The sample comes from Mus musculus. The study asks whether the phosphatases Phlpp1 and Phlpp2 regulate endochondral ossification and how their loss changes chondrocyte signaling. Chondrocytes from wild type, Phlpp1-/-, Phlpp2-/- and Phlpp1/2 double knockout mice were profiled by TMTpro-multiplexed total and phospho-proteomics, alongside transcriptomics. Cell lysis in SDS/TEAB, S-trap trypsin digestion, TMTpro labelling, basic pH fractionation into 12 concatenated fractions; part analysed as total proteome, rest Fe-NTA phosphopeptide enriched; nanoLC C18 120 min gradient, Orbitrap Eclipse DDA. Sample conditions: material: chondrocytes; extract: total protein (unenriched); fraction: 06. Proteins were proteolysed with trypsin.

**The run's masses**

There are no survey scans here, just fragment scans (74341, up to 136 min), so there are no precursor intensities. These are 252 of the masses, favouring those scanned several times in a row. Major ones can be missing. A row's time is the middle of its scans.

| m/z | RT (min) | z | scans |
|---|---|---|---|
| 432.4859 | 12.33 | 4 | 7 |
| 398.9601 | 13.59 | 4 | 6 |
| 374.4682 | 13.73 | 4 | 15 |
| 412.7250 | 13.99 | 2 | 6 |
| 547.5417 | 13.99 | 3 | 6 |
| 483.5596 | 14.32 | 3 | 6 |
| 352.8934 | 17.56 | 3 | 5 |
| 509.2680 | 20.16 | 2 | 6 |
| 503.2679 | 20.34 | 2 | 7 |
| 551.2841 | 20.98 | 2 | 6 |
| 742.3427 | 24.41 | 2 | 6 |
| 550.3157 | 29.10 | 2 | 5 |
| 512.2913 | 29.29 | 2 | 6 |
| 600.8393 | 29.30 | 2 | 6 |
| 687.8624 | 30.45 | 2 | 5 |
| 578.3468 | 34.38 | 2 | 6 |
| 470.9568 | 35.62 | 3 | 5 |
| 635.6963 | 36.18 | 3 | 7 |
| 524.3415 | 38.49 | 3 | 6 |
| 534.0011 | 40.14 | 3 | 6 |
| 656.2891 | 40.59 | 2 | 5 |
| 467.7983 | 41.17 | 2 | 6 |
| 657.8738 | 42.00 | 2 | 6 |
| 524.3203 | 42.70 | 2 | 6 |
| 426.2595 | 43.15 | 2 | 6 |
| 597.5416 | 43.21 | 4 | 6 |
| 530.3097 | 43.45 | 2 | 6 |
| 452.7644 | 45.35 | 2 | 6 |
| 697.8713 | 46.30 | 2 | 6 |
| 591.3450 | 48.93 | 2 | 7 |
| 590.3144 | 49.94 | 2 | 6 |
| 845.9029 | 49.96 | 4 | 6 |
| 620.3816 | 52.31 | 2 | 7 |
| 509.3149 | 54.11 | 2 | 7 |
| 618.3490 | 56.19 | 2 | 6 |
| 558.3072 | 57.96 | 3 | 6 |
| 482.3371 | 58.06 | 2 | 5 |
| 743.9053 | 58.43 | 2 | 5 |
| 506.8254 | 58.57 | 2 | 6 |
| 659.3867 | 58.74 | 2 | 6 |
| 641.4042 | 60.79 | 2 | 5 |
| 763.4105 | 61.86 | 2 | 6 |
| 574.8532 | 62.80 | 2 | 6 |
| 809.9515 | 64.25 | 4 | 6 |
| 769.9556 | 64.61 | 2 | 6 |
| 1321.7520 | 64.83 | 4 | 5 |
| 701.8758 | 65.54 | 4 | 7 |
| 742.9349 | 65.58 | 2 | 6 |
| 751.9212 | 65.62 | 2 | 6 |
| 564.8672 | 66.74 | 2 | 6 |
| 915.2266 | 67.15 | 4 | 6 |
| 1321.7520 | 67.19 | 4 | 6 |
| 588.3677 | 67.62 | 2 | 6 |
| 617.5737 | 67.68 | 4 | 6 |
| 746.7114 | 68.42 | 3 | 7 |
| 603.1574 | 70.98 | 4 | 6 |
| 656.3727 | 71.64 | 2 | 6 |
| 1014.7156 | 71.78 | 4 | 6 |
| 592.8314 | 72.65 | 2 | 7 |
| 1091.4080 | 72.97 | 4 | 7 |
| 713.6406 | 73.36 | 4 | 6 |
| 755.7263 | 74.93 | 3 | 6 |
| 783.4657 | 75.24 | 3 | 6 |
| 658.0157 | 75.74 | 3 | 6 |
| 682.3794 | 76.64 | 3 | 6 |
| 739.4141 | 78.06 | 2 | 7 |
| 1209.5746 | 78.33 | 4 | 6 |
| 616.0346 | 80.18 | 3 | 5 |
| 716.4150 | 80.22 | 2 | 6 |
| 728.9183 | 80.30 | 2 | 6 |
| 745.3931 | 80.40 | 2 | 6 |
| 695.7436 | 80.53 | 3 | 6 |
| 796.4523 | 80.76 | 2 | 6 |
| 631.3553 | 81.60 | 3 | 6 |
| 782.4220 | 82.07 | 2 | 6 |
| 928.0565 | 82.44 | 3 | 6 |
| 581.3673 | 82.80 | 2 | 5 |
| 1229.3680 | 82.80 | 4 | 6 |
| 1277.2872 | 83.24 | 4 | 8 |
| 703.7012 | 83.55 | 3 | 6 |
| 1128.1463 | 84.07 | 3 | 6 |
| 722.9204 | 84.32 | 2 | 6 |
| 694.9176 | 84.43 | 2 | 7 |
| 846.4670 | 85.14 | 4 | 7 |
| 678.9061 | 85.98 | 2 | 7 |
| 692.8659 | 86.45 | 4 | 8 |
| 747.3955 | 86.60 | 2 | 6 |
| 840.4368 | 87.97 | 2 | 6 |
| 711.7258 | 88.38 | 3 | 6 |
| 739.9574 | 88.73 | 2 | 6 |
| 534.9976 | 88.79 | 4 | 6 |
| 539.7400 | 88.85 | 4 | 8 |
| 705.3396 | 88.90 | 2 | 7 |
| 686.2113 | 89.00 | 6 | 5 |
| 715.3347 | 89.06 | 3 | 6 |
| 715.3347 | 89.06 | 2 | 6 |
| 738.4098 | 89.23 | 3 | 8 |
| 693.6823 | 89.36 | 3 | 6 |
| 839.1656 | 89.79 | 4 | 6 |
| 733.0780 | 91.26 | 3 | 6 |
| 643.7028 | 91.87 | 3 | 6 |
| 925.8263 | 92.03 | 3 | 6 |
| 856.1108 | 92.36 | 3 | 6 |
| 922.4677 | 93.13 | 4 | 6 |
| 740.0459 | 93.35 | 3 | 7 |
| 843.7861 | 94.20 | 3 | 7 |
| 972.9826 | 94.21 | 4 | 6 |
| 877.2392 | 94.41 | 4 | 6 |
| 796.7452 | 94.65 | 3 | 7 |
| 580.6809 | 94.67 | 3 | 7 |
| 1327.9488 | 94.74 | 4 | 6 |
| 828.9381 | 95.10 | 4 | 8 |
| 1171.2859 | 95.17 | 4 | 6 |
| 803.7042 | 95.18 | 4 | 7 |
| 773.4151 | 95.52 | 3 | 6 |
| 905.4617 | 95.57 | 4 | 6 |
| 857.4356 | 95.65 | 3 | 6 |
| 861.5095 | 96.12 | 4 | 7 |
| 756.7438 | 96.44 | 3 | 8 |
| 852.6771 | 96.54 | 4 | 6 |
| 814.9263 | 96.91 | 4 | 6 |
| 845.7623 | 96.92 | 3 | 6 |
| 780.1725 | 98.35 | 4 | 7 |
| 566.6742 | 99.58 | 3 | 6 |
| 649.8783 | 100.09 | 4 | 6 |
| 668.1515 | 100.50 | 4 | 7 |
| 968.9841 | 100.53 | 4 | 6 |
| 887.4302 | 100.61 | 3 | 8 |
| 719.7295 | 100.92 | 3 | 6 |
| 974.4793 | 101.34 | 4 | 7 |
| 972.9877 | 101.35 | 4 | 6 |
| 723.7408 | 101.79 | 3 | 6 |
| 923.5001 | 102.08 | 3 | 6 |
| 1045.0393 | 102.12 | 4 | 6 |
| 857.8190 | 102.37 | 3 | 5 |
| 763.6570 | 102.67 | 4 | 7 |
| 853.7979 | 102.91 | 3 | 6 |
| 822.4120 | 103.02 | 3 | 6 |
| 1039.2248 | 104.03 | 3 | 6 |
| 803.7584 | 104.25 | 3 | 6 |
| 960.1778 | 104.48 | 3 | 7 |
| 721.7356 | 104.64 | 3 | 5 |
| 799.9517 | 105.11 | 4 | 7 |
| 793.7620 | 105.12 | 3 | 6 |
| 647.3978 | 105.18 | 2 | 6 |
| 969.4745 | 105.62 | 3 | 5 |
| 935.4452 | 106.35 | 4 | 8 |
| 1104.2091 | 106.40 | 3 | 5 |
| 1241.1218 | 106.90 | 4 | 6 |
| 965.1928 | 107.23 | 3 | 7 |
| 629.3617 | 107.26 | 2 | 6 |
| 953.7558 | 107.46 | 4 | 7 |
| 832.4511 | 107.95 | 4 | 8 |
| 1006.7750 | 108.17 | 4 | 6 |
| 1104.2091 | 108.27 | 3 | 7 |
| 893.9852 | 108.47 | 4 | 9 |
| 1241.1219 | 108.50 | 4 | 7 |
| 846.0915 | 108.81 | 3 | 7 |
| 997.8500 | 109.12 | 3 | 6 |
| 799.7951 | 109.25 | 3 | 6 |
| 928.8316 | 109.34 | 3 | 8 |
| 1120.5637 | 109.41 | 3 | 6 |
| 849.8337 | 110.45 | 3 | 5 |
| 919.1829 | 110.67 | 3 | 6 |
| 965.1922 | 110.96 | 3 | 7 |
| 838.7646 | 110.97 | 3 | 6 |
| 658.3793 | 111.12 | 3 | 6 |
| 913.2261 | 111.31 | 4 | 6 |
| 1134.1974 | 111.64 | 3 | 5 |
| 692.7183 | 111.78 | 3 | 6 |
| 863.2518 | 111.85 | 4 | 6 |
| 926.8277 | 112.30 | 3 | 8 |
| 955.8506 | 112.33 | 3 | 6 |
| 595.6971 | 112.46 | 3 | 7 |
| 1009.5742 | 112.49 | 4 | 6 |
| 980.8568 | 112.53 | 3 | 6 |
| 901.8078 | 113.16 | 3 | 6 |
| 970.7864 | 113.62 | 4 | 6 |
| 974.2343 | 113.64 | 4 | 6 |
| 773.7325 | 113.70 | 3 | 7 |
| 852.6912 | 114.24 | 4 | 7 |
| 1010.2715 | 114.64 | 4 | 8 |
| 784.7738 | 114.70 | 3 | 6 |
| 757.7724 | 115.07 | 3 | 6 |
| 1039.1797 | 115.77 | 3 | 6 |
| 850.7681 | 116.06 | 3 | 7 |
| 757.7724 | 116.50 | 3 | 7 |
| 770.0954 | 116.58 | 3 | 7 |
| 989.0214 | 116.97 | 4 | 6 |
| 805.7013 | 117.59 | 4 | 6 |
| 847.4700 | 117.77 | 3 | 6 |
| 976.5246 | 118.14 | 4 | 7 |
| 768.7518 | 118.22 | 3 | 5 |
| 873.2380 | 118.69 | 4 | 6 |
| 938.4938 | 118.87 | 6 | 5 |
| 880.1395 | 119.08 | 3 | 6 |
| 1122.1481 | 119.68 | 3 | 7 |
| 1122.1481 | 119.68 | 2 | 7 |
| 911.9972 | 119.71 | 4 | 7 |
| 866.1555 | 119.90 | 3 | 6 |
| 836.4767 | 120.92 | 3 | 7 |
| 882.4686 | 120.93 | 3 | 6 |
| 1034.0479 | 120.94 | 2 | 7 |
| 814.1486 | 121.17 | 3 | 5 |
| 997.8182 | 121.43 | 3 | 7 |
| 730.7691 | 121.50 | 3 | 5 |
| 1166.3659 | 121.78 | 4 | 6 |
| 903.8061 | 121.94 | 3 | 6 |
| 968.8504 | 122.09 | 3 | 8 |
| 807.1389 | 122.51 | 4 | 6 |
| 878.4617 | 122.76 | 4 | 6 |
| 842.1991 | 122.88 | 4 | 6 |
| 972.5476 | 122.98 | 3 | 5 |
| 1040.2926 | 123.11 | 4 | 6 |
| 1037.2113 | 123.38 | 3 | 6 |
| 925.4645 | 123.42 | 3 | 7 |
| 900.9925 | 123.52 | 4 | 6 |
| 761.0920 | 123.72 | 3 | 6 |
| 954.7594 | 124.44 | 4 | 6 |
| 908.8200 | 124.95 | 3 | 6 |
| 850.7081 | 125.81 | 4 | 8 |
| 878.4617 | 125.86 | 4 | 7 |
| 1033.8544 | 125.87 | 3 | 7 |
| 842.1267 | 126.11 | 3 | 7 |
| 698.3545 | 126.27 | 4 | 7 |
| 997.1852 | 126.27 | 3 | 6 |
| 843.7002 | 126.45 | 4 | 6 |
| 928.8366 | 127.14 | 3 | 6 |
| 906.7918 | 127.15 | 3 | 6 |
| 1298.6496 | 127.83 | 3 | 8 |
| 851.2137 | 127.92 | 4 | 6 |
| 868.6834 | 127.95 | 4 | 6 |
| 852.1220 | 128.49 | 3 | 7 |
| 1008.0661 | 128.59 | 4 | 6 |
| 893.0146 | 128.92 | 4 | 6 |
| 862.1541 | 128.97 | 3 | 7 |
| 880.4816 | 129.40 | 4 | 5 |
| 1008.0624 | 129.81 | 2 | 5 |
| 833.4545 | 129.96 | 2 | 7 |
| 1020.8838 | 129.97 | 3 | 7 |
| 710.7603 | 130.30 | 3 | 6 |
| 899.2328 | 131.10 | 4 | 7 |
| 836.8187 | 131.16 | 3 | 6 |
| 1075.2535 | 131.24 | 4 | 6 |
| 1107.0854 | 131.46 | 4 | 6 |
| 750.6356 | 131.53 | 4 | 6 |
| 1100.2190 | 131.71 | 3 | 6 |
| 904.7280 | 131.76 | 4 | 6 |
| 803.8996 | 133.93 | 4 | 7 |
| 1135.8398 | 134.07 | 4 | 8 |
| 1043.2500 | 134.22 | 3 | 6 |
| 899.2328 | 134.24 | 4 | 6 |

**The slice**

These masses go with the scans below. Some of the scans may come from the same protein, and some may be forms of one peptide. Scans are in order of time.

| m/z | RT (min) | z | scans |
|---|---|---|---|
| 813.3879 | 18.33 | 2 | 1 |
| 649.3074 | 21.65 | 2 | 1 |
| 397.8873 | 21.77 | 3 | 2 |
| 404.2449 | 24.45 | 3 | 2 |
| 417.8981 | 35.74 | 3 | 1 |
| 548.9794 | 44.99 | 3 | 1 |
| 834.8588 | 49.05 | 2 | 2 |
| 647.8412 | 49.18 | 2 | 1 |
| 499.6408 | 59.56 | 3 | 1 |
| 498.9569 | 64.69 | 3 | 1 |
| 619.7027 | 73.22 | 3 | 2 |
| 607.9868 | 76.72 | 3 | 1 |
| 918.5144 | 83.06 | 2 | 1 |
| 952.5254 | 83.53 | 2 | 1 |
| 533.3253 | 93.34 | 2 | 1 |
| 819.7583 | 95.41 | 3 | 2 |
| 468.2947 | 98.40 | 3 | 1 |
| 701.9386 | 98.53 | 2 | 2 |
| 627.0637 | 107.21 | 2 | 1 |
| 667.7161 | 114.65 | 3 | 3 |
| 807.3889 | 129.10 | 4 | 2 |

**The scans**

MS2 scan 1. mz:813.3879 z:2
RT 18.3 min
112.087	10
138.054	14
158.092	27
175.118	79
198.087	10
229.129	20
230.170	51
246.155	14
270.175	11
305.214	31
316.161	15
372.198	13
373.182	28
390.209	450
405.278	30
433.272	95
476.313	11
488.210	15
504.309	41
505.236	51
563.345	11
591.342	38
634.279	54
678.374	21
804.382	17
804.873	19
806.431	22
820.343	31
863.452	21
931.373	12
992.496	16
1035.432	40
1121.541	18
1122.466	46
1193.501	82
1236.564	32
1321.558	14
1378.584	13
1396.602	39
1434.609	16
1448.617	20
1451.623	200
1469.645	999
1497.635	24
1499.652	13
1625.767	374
Peak labels:
- 112.09: immonium R-NH3
- 158.09: y1-NH3
- 175.12: y1
- 229.13: y2-NH3
- 246.16: y2
- 305.21: intact tag
- 316.16: y3-NH3
- 372.20: y4-H2O
- 373.18: y4-NH3
- 390.21: y4
- 405.28: a1
- 433.27: b1
- 476.31: a2
- 488.21: y5-NH3
- 504.31: b2
- 505.24: y5
- 563.35: a3
- 591.34: b3
- 634.28: y6
- 678.37: b4
- 804.38: precursor-H2O++
- 804.87: precursor-NH3++
- 806.43: b5
- 820.34: y8
- 863.45: b6
- 931.37: y9-NH3
- 992.50: b7
- 1035.43: y10
- 1121.54: b8
- 1122.47: y11
- 1193.50: y12
- 1236.56: b9
- 1625.77: precursor
Rank 1: [TMTpro]-QASSQGEEDGSAR (prob. 99%)
Source protein: General transcription factor 3C polypeptide 2 (Gtf3c2, Q8BL74)

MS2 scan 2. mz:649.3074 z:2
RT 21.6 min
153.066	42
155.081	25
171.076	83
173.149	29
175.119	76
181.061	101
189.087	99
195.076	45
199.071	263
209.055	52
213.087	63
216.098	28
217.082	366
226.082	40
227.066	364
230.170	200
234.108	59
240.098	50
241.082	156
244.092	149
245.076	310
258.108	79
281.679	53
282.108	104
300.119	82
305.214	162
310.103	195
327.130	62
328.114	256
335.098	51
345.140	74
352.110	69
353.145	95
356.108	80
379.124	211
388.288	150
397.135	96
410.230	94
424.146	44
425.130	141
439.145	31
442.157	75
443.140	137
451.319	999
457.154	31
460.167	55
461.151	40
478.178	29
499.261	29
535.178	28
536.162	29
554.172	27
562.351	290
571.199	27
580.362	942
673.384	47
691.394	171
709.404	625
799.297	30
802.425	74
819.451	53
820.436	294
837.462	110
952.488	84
Peak labels:
- 216.10: internal DQ-CO
- 217.08: a2
- 227.07: b2-H2O
- 240.10: internal QE-H2O
- 244.09: internal DQ
- 245.08: b2
- 258.11: internal QE
- 305.21: intact tag
- 327.13: internal TDQ-H2O
- 328.11: b3-H2O
- 345.14: internal TDQ
- 410.23: y4-H2O++
- 443.14: b4-H2O
- 451.32: y1
- 460.17: internal DTDQ
- 461.15: b4
- 562.35: y2-H2O
- 571.20: b5-H2O
- 580.36: y2
- 691.39: y3-H2O
- 709.40: y3
- 819.45: y4-H2O
- 820.44: y4-NH3
- 837.46: y4
- 952.49: y5
Rank 1: EDTDQEEK[TMTpro] (prob. 99%)
Source protein: PC4 and SFRS1-interacting protein (Psip1, Q99JF8)

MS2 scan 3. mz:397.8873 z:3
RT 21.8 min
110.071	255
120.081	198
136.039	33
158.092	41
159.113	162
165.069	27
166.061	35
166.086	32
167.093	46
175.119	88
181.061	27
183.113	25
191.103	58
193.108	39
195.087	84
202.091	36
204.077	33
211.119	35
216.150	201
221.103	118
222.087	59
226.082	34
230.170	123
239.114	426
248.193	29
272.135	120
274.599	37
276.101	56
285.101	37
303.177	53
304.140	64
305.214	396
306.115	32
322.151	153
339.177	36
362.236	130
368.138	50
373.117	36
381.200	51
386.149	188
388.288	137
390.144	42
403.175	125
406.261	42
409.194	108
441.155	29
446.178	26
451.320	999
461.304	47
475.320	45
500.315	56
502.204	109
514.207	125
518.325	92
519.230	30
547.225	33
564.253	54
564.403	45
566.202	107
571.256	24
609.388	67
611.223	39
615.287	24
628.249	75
Peak labels:
- 110.07: immonium H
- 211.12: a2
- 221.10: b2-H2O
- 239.11: b2
- 305.21: intact tag
- 306.12: b5-NH3++
- 322.15: b3-CH4SO
- 368.14: b3-H2O
- 386.15: b3
- 390.14: internal M[Oxidation]QN
- 451.32: y1
- 514.21: b4
- 564.25: b5-CH4SO
- 564.40: y2
- 611.22: b5-NH3
- 628.25: b5
Rank 1: THM[Oxidation]QNIK[TMTpro] (prob. 99%)
Source protein: Septin-9 (Septin9, Q80UG5)

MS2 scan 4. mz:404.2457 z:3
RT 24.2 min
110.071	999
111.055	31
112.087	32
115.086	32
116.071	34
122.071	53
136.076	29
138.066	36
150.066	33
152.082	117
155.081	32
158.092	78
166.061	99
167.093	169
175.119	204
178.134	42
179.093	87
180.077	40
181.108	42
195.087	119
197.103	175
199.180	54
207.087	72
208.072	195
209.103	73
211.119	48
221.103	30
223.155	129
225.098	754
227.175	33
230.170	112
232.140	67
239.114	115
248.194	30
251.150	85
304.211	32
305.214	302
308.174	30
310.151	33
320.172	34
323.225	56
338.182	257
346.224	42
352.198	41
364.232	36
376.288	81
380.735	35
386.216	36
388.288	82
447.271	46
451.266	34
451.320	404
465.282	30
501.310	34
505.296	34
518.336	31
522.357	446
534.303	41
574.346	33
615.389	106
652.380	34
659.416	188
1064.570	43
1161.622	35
Peak labels:
- 110.07: immonium H
- 181.11: internal HA-CO
- 197.10: a2
- 199.18: internal IL-CO
- 207.09: b2-H2O
- 209.10: internal HA
- 211.12: internal TH-CO
- 221.10: internal TH-H2O
- 223.16: internal HI-CO
- 225.10: b2
- 227.18: internal IL
- 239.11: internal TH
- 251.15: internal HI
- 305.21: intact tag
- 310.15: internal THA
- 320.17: b3-H2O
- 338.18: b3
- 352.20: internal LTH
- 364.23: internal HIL
- 380.74: y4++
- 451.27: b4
- 451.32: y1
- 465.28: internal HILT
- 522.36: y2
- 534.30: b5-H2O
- 659.42: y3
Rank 1: SHILTHAK[TMTpro] (prob. 99%)
Source protein: Transcriptional repressor protein YY1 (Yy1, Q00899)

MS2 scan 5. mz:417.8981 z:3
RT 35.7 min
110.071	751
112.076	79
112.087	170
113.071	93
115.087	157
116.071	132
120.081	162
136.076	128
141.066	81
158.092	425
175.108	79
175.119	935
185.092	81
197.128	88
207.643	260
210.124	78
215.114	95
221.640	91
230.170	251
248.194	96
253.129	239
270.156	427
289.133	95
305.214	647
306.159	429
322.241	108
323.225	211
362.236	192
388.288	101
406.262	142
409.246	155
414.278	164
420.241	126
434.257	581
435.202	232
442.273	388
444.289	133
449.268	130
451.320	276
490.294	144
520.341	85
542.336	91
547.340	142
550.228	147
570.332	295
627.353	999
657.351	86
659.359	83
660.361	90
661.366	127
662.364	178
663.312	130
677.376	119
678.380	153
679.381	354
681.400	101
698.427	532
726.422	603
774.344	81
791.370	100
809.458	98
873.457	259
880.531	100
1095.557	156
Peak labels:
- 112.09: immonium R-NH3
- 158.09: y1-NH3
- 175.12: y1
- 289.13: y2-NH3
- 305.21: intact tag
- 306.16: y2
- 409.25: b4++
- 435.20: y3
- 550.23: y4
- 663.31: y5
- 774.34: y6-NH3
- 791.37: y6
Rank 1: [TMTpro]-RQLDEMR (prob. 99%)
Source protein: Phosphatidylinositol transfer protein alpha isoform (Pitpna, P53810)

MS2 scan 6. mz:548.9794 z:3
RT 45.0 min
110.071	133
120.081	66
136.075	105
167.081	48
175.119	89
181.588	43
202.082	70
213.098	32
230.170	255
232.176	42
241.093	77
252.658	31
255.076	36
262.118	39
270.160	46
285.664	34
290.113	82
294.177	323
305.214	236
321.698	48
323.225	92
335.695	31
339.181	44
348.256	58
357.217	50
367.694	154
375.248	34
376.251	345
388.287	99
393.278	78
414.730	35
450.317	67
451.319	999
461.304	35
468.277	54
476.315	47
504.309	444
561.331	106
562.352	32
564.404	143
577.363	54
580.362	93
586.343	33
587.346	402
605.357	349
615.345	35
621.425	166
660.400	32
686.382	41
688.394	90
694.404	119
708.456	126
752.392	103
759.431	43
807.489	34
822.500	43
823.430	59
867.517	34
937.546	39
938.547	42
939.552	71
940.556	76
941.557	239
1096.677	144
Peak labels:
- 202.08: internal NS
- 305.21: intact tag
- 348.26: a1
- 376.25: b1
- 451.32: y1
- 476.32: a2
- 504.31: b2
- 564.40: y2
- 577.36: a3
- 587.35: b3-H2O
- 605.36: b3
- 621.43: y3
- 688.39: b4-CH4SO
- 708.46: y4
- 752.39: b4
- 759.43: b5-CH4SO
- 822.50: y5
- 823.43: b5
Rank 1: [TMTpro]-AQTM[Oxidation]ANSGIK[TMTpro] (prob. 99%)
Source protein: Aminoacyl tRNA synthase complex-interacting multifunctional protein 1 (Aimp1, P31230)

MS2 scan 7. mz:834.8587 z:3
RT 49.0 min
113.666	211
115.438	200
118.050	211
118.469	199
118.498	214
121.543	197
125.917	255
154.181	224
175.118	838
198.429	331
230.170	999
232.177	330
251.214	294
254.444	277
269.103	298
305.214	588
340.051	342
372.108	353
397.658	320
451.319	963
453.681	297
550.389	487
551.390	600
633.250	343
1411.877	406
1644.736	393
Peak labels: nothing assigned
Rank 1: not identified

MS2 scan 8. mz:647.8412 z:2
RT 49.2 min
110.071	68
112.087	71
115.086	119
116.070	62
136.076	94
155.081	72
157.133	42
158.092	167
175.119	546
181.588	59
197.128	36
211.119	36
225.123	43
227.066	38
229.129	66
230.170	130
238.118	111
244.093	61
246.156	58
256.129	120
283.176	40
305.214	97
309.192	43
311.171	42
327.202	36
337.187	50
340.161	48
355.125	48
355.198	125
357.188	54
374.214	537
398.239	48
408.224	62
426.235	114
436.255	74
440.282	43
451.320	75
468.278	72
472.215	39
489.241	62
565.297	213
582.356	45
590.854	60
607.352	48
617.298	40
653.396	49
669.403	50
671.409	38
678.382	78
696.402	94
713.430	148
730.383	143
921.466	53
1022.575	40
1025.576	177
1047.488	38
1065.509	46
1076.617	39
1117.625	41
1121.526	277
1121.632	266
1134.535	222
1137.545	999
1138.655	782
Peak labels:
- 112.09: immonium R-NH3
- 158.09: y1-NH3
- 175.12: y1
- 229.13: y2-NH3
- 246.16: y2
- 305.21: intact tag
- 357.19: y3-NH3
- 374.21: y3
- 436.26: b1
- 472.22: y4-NH3
- 489.24: y4
- 565.30: b2
- 617.30: y5
- 678.38: b3
- 730.38: y6
- 921.47: b5
Rank 1: [TMTpro]-MELQDQAR (prob. 99%)
Source protein: Acyl-CoA dehydrogenase family member 11 (Acad11, Q80XL6)

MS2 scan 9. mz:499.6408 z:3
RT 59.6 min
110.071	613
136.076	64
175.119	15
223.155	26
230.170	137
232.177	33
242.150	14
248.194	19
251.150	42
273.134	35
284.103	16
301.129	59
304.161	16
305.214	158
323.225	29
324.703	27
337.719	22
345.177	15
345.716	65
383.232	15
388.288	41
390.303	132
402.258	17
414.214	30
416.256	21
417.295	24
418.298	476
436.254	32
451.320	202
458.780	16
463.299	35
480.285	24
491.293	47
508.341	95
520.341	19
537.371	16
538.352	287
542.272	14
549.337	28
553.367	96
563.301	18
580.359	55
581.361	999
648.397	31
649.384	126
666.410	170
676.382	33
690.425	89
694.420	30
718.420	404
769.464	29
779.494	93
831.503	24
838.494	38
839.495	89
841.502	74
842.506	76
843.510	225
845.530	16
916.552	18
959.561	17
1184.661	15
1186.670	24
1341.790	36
Peak labels:
- 110.07: immonium H
- 136.08: immonium Y
- 223.16: internal HL-CO
- 242.15: internal LQ
- 251.15: internal HL
- 273.13: internal YH-CO
- 301.13: internal YH
- 305.21: intact tag
- 324.70: y3-H2O++
- 390.30: a1
- 414.21: internal YHL
- 416.26: b4++
- 418.30: b1
- 451.32: y1
- 458.78: y5++
- 480.29: b5++
- 520.34: y2-H2O
- 538.35: y2
- 542.27: internal YHLQ
- 553.37: a2
- 581.36: b2
- 648.40: y3-H2O
- 649.38: y3-NH3
- 666.41: y3
- 690.43: a3
- 718.42: b3
- 779.49: y4
- 831.50: b4
- 916.55: y5
- 959.56: b5
Rank 1: [TMTpro]-IYHLQSK[TMTpro] (prob. 99%)
Source protein: Phosphatidylinositol transfer protein alpha isoform (Pitpna, P53810)

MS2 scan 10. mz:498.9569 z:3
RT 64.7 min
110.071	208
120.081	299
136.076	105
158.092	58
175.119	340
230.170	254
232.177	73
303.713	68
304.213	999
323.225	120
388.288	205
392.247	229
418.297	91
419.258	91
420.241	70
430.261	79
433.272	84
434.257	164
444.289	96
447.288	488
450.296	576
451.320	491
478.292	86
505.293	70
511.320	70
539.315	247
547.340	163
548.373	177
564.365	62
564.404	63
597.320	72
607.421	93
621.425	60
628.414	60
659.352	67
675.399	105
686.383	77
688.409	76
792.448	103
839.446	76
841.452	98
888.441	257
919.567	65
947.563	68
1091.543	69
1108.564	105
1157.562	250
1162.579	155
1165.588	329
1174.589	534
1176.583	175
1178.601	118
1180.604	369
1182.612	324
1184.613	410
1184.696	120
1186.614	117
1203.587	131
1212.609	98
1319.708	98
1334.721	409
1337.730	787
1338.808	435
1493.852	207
Peak labels:
- 120.08: immonium F
- 158.09: y1-NH3
- 175.12: y1
- 304.21: y2++
- 392.25: b1
- 511.32: a2
- 539.32: b2
- 607.42: y2
- 686.38: b3
- 792.45: y4-NH3
- 888.44: b5
Rank 1: [TMTpro]-SFFSDK[TMTpro]R (prob. 99%)
Source protein: Transmembrane emp24 domain-containing protein 7 (Tmed7, D3YZZ5)

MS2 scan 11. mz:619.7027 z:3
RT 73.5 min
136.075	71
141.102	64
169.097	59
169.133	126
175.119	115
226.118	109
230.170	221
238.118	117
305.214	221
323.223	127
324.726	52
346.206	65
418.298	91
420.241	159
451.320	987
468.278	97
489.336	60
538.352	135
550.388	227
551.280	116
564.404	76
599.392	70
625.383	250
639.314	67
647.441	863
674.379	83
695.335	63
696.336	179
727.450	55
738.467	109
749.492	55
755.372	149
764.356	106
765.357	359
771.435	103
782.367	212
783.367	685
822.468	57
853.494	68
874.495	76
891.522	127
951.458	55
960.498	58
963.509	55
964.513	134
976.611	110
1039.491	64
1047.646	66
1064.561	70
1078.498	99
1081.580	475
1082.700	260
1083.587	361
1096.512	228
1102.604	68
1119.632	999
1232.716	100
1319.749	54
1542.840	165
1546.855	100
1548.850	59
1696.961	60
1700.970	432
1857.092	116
Peak labels:
- 305.21: intact tag
- 346.21: b3++
- 451.32: y1
- 538.35: y2
- 625.38: y3
- 674.38: b3-NH3
- 738.47: y4
- 853.49: y5
- 874.50: b5-NH3
- 891.52: b5
- 1102.60: b7-NH3
- 1119.63: b7
- 1232.72: b8
- 1319.75: b9
- 1857.09: precursor
Rank 1: [TMTpro]-RTEISIDISSK[TMTpro] (prob. 99%)
Source protein: Septin-9 (Septin9, Q80UG5)

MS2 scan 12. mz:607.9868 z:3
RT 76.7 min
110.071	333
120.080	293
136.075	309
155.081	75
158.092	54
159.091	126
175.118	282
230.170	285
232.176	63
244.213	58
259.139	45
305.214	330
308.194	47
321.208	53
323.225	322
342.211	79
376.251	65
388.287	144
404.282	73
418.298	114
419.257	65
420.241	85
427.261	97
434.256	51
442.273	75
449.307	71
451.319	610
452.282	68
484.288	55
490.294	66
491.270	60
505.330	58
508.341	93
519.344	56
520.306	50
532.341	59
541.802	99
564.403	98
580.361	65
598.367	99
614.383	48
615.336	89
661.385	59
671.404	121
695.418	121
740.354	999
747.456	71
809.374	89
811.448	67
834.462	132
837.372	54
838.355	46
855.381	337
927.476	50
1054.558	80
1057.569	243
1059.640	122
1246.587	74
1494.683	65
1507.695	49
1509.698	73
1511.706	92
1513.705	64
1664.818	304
Peak labels:
- 120.08: immonium F
- 158.09: y1-NH3
- 159.09: immonium W
- 175.12: y1
- 259.14: y2-NH3
- 305.21: intact tag
- 420.24: b1
- 484.29: b3++
- 541.80: b4++
- 615.34: b5++
- 740.35: y5
- 837.37: y6-H2O
- 838.36: y6-NH3
- 855.38: y6
Rank 1: [TMTpro]-DK[TMTpro]DN[Deamidated]FWMTR (prob. 99%)
Source protein: Actin-related protein 2 (Actr2, P61161)

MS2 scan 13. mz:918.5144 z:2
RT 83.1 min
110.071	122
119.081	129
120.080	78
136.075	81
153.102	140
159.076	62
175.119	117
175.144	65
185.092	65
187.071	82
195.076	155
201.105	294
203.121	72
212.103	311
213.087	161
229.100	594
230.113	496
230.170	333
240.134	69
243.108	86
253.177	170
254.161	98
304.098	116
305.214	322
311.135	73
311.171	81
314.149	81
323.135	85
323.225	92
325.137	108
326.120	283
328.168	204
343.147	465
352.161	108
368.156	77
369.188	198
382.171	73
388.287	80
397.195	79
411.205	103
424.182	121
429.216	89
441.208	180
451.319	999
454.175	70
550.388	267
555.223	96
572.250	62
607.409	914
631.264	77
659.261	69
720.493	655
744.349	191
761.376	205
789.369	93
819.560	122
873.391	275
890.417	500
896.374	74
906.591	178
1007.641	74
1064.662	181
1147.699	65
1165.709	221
Peak labels:
- 159.08: internal TG
- 201.11: internal PM-CO
- 212.10: b2-H2O
- 213.09: b2-NH3
- 229.10: internal PM
- 230.11: b2
- 243.11: internal QN
- 305.21: intact tag
- 328.17: internal PMV
- 424.18: b4-NH3
- 429.22: internal PMVT
- 441.21: b4
- 451.32: y1
- 550.39: y2
- 555.22: b5-NH3
- 572.25: b5
- 607.41: y3
- 720.49: y4
- 819.56: y5
- 906.59: y6
- 1007.64: y7
- 1064.66: y8
- 1147.70: y9-H2O
- 1165.71: y9
Rank 1: TQNPMVTGTSVLGVK[TMTpro] (prob. 98%)
Source protein: Proteasome subunit beta type-4 (Psmb4, P99026)

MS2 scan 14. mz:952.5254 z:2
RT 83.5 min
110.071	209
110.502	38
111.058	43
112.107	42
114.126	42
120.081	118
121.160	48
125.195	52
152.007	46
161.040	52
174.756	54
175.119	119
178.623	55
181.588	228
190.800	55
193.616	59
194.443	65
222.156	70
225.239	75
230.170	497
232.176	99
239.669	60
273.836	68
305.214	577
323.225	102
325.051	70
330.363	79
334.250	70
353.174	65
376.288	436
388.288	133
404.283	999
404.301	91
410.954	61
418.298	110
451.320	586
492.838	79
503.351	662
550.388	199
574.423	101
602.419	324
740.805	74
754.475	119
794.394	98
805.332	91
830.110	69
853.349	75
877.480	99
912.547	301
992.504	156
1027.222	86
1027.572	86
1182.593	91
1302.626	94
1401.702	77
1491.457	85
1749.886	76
Peak labels:
- 120.08: immonium F
- 305.21: intact tag
- 376.29: a1
- 404.28: b1
- 451.32: y1
- 503.35: b2
- 550.39: y2
- 574.42: a3
- 602.42: b3
- 754.48: y4
- 877.48: b5
- 912.55: y6
- 992.50: b6
- 1027.57: y7
- 1302.63: y9
- 1401.70: y10
Rank 1: [TMTpro]-VVVC[Carbamidomethyl]DN[Deamidated]GTGFVK[TMTpro] (prob. 99%)
Source protein: Actin-related protein 2 (Actr2, P61161)

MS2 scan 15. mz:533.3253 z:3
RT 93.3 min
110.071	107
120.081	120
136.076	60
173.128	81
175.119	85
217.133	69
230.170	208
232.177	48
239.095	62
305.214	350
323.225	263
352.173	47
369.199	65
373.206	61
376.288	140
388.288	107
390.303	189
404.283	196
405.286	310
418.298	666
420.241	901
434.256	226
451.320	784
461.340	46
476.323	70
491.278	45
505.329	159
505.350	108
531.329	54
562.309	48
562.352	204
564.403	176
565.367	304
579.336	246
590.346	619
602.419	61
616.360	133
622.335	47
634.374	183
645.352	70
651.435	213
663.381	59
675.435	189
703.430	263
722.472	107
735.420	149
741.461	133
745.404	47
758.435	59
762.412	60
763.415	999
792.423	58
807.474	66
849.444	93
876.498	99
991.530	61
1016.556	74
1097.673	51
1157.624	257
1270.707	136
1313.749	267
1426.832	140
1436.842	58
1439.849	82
Peak labels:
- 305.21: intact tag
- 390.30: a1
- 418.30: b1
- 451.32: y1
- 505.33: a2
- 564.40: y2
- 616.36: b3-H2O
- 634.37: b3
- 651.44: y3
- 722.47: y4
- 735.42: a4
- 745.40: b4-H2O
- 763.42: b4
- 876.50: b5
- 1016.56: b7-H2O
Rank 1: [TMTpro]-IDTEIASLK[TMTpro] (prob. 95%)
Source protein: Coiled-coil domain-containing protein 90B, mitochondrial (Ccdc90b, Q8C3X2)

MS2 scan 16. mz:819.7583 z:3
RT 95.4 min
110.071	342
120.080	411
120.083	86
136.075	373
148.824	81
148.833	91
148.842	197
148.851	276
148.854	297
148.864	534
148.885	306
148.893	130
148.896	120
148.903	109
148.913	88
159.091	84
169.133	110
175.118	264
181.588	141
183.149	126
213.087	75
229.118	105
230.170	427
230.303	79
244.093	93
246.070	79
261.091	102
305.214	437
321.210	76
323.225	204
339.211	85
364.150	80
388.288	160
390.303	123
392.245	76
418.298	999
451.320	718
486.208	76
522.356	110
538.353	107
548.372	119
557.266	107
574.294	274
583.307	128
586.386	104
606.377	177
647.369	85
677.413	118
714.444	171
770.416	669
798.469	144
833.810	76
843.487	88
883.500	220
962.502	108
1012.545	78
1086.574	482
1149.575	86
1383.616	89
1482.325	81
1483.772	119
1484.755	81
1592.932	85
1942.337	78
Peak labels:
- 175.12: y1
- 305.21: intact tag
- 390.30: a1
- 418.30: b1
- 557.27: y5-NH3
- 574.29: y5
- 586.39: b3
- 714.44: b4
- 770.42: y7
- 843.49: b5
- 883.50: y8
- 1012.55: y9
- 1086.57: b7
Rank 1: [TMTpro]-IPAQENEMEVELPVPTNSR (prob. 99%)
Source protein: Kinesin-like protein KIF2C (Kif2c, Q922S8)

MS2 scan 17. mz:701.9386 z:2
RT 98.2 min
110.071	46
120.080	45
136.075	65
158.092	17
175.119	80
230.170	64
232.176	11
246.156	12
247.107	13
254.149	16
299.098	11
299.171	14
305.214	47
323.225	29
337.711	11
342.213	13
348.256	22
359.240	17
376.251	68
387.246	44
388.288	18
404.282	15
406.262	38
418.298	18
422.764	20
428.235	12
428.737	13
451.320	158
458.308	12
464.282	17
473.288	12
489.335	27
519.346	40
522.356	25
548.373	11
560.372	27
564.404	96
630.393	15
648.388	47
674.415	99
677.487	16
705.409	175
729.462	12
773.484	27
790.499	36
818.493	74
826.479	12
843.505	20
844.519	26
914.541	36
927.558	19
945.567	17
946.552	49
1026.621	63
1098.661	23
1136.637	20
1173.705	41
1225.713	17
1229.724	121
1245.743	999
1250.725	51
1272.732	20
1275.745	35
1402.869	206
Peak labels:
- 158.09: y1-NH3
- 175.12: y1
- 246.16: y2
- 305.21: intact tag
- 342.21: y3-NH3
- 348.26: a1
- 359.24: y3
- 376.25: b1
- 458.31: y4
- 489.34: b2
- 560.37: b3
- 630.39: y6
- 674.42: b4
- 729.46: y7
- 773.48: b5
- 826.48: y8-NH3
- 843.51: y8
- 844.52: b6
- 914.54: y9
- 927.56: b7-H2O
- 945.57: b7
- 1026.62: b8-H2O
- 1402.87: precursor
Rank 1: [TMTpro]-ALANVATVLAR (prob. 99%)
Source protein: Nicastrin (Ncstn, P57716)
Further peaks fit a co-eluting peptide: [TMTpro]-TLEGIQYDNSLLK[TMTpro]/3 at m/z 701.40, with y1 451.32, b2 519.35, y2 564.40, b3 648.39, y3 677.49, b4 705.41, b5 818.49, b6 946.55

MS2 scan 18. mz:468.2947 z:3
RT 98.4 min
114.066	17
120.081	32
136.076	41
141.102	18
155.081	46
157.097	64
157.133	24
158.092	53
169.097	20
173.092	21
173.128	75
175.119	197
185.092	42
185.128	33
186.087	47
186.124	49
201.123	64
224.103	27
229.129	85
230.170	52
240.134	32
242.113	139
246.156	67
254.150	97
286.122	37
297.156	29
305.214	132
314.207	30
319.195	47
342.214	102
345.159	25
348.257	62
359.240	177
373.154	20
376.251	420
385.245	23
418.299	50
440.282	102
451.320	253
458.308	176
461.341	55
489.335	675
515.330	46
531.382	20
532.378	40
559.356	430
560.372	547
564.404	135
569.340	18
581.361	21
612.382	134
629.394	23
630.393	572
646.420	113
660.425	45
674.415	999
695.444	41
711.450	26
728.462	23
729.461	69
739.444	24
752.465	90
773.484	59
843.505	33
The same neutral mass as scan 17, at another charge and at about the same time. Shared peaks include scan 17's b5, y1, y2, y3, y4, y6, y7 and y8.
Peak labels:
- 155.08: internal AT-H2O
- 157.13: internal LA-CO
- 158.09: y1-NH3
- 173.09: internal AT
- 173.13: internal TV-CO
- 175.12: y1
- 185.13: internal LA
- 186.09: internal AN
- 201.12: internal TV
- 229.13: y2-NH3
- 246.16: y2
- 305.21: intact tag
- 314.21: internal TVL
- 342.21: y3-NH3
- 348.26: a1
- 359.24: y3
- 376.25: b1
- 385.25: internal ATVL
- 458.31: y4
- 461.34: a2
- 489.34: b2
- 532.38: a3
- 559.36: y5
- 560.37: b3
- 612.38: y6-H2O
- 630.39: y6
- 646.42: a4
- 674.42: b4
- 711.45: y7-H2O
- 729.46: y7
- 773.48: b5
- 843.51: y8
Rank 1: [TMTpro]-ALANVATVLAR (prob. 99%)
Source protein: Nicastrin (Ncstn, P57716)

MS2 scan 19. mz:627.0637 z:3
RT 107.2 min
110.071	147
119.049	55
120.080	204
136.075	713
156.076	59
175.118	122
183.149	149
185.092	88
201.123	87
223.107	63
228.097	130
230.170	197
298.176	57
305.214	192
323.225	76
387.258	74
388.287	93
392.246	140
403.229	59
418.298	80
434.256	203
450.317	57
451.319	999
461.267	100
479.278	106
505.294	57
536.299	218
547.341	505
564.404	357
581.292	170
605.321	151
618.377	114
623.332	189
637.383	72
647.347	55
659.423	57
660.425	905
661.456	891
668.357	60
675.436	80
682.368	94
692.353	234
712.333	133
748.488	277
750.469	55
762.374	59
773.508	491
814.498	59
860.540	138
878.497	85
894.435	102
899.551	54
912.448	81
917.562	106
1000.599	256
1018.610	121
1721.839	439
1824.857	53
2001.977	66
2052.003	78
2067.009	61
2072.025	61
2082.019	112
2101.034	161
Peak labels:
- 185.09: internal SP
- 201.12: internal LS
- 298.18: internal LSP
- 305.21: intact tag
- 434.26: b1
- 451.32: y1
- 547.34: b2
- 564.40: y2
- 660.43: b3
- 661.46: y3
- 748.49: y4
- 773.51: b4
- 860.54: b5
- 899.55: b6-H2O
- 917.56: b6
- 1000.60: b7-H2O
- 1018.61: b7
Rank 1: [TMTpro]-ELILSGTLSPIK[TMTpro] (prob. 99%)
Source protein: Protein prenyltransferase alpha subunit repeat containing 1 (Ptar1, A0A494B9V8)

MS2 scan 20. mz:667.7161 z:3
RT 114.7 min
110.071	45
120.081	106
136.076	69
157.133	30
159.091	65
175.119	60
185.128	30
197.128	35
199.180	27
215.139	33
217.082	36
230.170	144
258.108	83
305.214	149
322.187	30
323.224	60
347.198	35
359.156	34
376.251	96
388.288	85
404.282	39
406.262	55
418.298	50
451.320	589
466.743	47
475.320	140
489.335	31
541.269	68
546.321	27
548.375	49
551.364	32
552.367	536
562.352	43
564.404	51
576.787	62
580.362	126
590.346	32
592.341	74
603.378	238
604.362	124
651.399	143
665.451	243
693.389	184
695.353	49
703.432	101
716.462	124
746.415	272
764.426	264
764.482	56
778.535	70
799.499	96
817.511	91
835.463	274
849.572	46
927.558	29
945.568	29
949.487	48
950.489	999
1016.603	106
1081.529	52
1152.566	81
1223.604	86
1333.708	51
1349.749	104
Peak labels:
- 157.13: internal AL-CO
- 159.09: immonium W
- 185.13: internal AL
- 197.13: internal IT-H2O
- 215.14: internal IT
- 258.11: internal AAD
- 305.21: intact tag
- 359.16: internal TAAD
- 406.26: b1
- 451.32: y1
- 552.37: y2
- 592.34: b2
- 665.45: y3
- 693.39: b3
- 746.42: b4-H2O
- 764.43: b4
- 778.54: y4
- 835.46: b5
- 849.57: y5
- 950.49: b6
- 1081.53: b7
- 1152.57: b8
- 1223.60: b9
Rank 1: [TMTpro]-TWTAADMAALITK[TMTpro] (prob. 99%)
Source protein: H-2 class I histocompatibility antigen, D-K alpha chain (H2-D1, P14426) (or a close relative)

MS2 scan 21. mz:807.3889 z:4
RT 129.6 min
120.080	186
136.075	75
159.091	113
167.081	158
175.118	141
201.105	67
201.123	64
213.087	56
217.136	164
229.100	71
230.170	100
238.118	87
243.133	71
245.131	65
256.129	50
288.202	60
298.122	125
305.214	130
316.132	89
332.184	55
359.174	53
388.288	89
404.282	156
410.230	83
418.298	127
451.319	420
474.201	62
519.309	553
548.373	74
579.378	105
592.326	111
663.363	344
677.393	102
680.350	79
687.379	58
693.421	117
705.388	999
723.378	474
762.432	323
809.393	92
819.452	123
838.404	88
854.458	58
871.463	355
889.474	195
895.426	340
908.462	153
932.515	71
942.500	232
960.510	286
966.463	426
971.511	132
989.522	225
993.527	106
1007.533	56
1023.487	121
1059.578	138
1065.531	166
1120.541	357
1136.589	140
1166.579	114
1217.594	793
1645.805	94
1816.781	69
Peak labels: nothing assigned
Rank 1: no reliable match

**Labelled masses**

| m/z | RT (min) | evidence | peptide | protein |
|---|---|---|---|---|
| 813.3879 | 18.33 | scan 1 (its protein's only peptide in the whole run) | [TMTpro]-QASSQGEEDGSAR | Gtf3c2 (rests on one peptide) |
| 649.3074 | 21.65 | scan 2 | EDTDQEEK[TMTpro] | Psip1 |
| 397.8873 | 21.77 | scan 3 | THM[Oxidation]QNIK[TMTpro] | Septin9 |
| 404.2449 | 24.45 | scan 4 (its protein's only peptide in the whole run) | SHILTHAK[TMTpro] | Yy1 (rests on one peptide) |
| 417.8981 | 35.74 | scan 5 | [TMTpro]-RQLDEMR | Pitpna |
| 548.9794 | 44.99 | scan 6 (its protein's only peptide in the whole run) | [TMTpro]-AQTM[Oxidation]ANSGIK[TMTpro] | Aimp1 (rests on one peptide) |
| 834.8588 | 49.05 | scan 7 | unassigned | - |
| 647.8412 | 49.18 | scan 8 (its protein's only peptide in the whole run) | [TMTpro]-MELQDQAR | Acad11 (rests on one peptide) |
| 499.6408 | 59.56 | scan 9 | [TMTpro]-IYHLQSK[TMTpro] | Pitpna |
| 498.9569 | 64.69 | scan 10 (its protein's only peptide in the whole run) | [TMTpro]-SFFSDK[TMTpro]R | Tmed7 (rests on one peptide) |
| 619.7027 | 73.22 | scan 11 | [TMTpro]-RTEISIDISSK[TMTpro] | Septin9 |
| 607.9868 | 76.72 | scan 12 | [TMTpro]-DK[TMTpro]DN[Deamidated]FWMTR | Actr2 |
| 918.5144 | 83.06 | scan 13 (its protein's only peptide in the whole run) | TQNPMVTGTSVLGVK[TMTpro] | Psmb4 (rests on one peptide) |
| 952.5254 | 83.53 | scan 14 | [TMTpro]-VVVC[Carbamidomethyl]DN[Deamidated]GTGFVK[TMTpro] | Actr2 |
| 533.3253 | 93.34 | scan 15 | [TMTpro]-IDTEIASLK[TMTpro] | Ccdc90b |
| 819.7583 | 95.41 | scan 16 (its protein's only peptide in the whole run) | [TMTpro]-IPAQENEMEVELPVPTNSR | Kif2c (rests on one peptide) |
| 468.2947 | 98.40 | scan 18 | [TMTpro]-ALANVATVLAR | Ncstn |
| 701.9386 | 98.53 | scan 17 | [TMTpro]-ALANVATVLAR | Ncstn |
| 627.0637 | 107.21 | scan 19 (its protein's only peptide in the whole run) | [TMTpro]-ELILSGTLSPIK[TMTpro] | Ptar1 (rests on one peptide) |
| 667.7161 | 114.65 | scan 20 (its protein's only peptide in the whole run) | [TMTpro]-TWTAADMAALITK[TMTpro] | H2-D1 (or a close relative) (rests on one peptide) |
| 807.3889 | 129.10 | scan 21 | unassigned | - |

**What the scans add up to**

- Scans 3 and 11: 2 peptides of Septin-9 (Septin9, Q80UG5). These scans cover residues 107-117 and 541-547 of its 583 residues.
- Scans 5 and 9: 2 peptides of Phosphatidylinositol transfer protein alpha isoform (Pitpna, P53810). These scans cover residues 62-68 and 253-259 of its 271 residues.
- Scans 12 and 14: 2 peptides of Actin-related protein 2 (Actr2, P61161). These scans cover residues 8-19 and 367-375 of its 394 residues.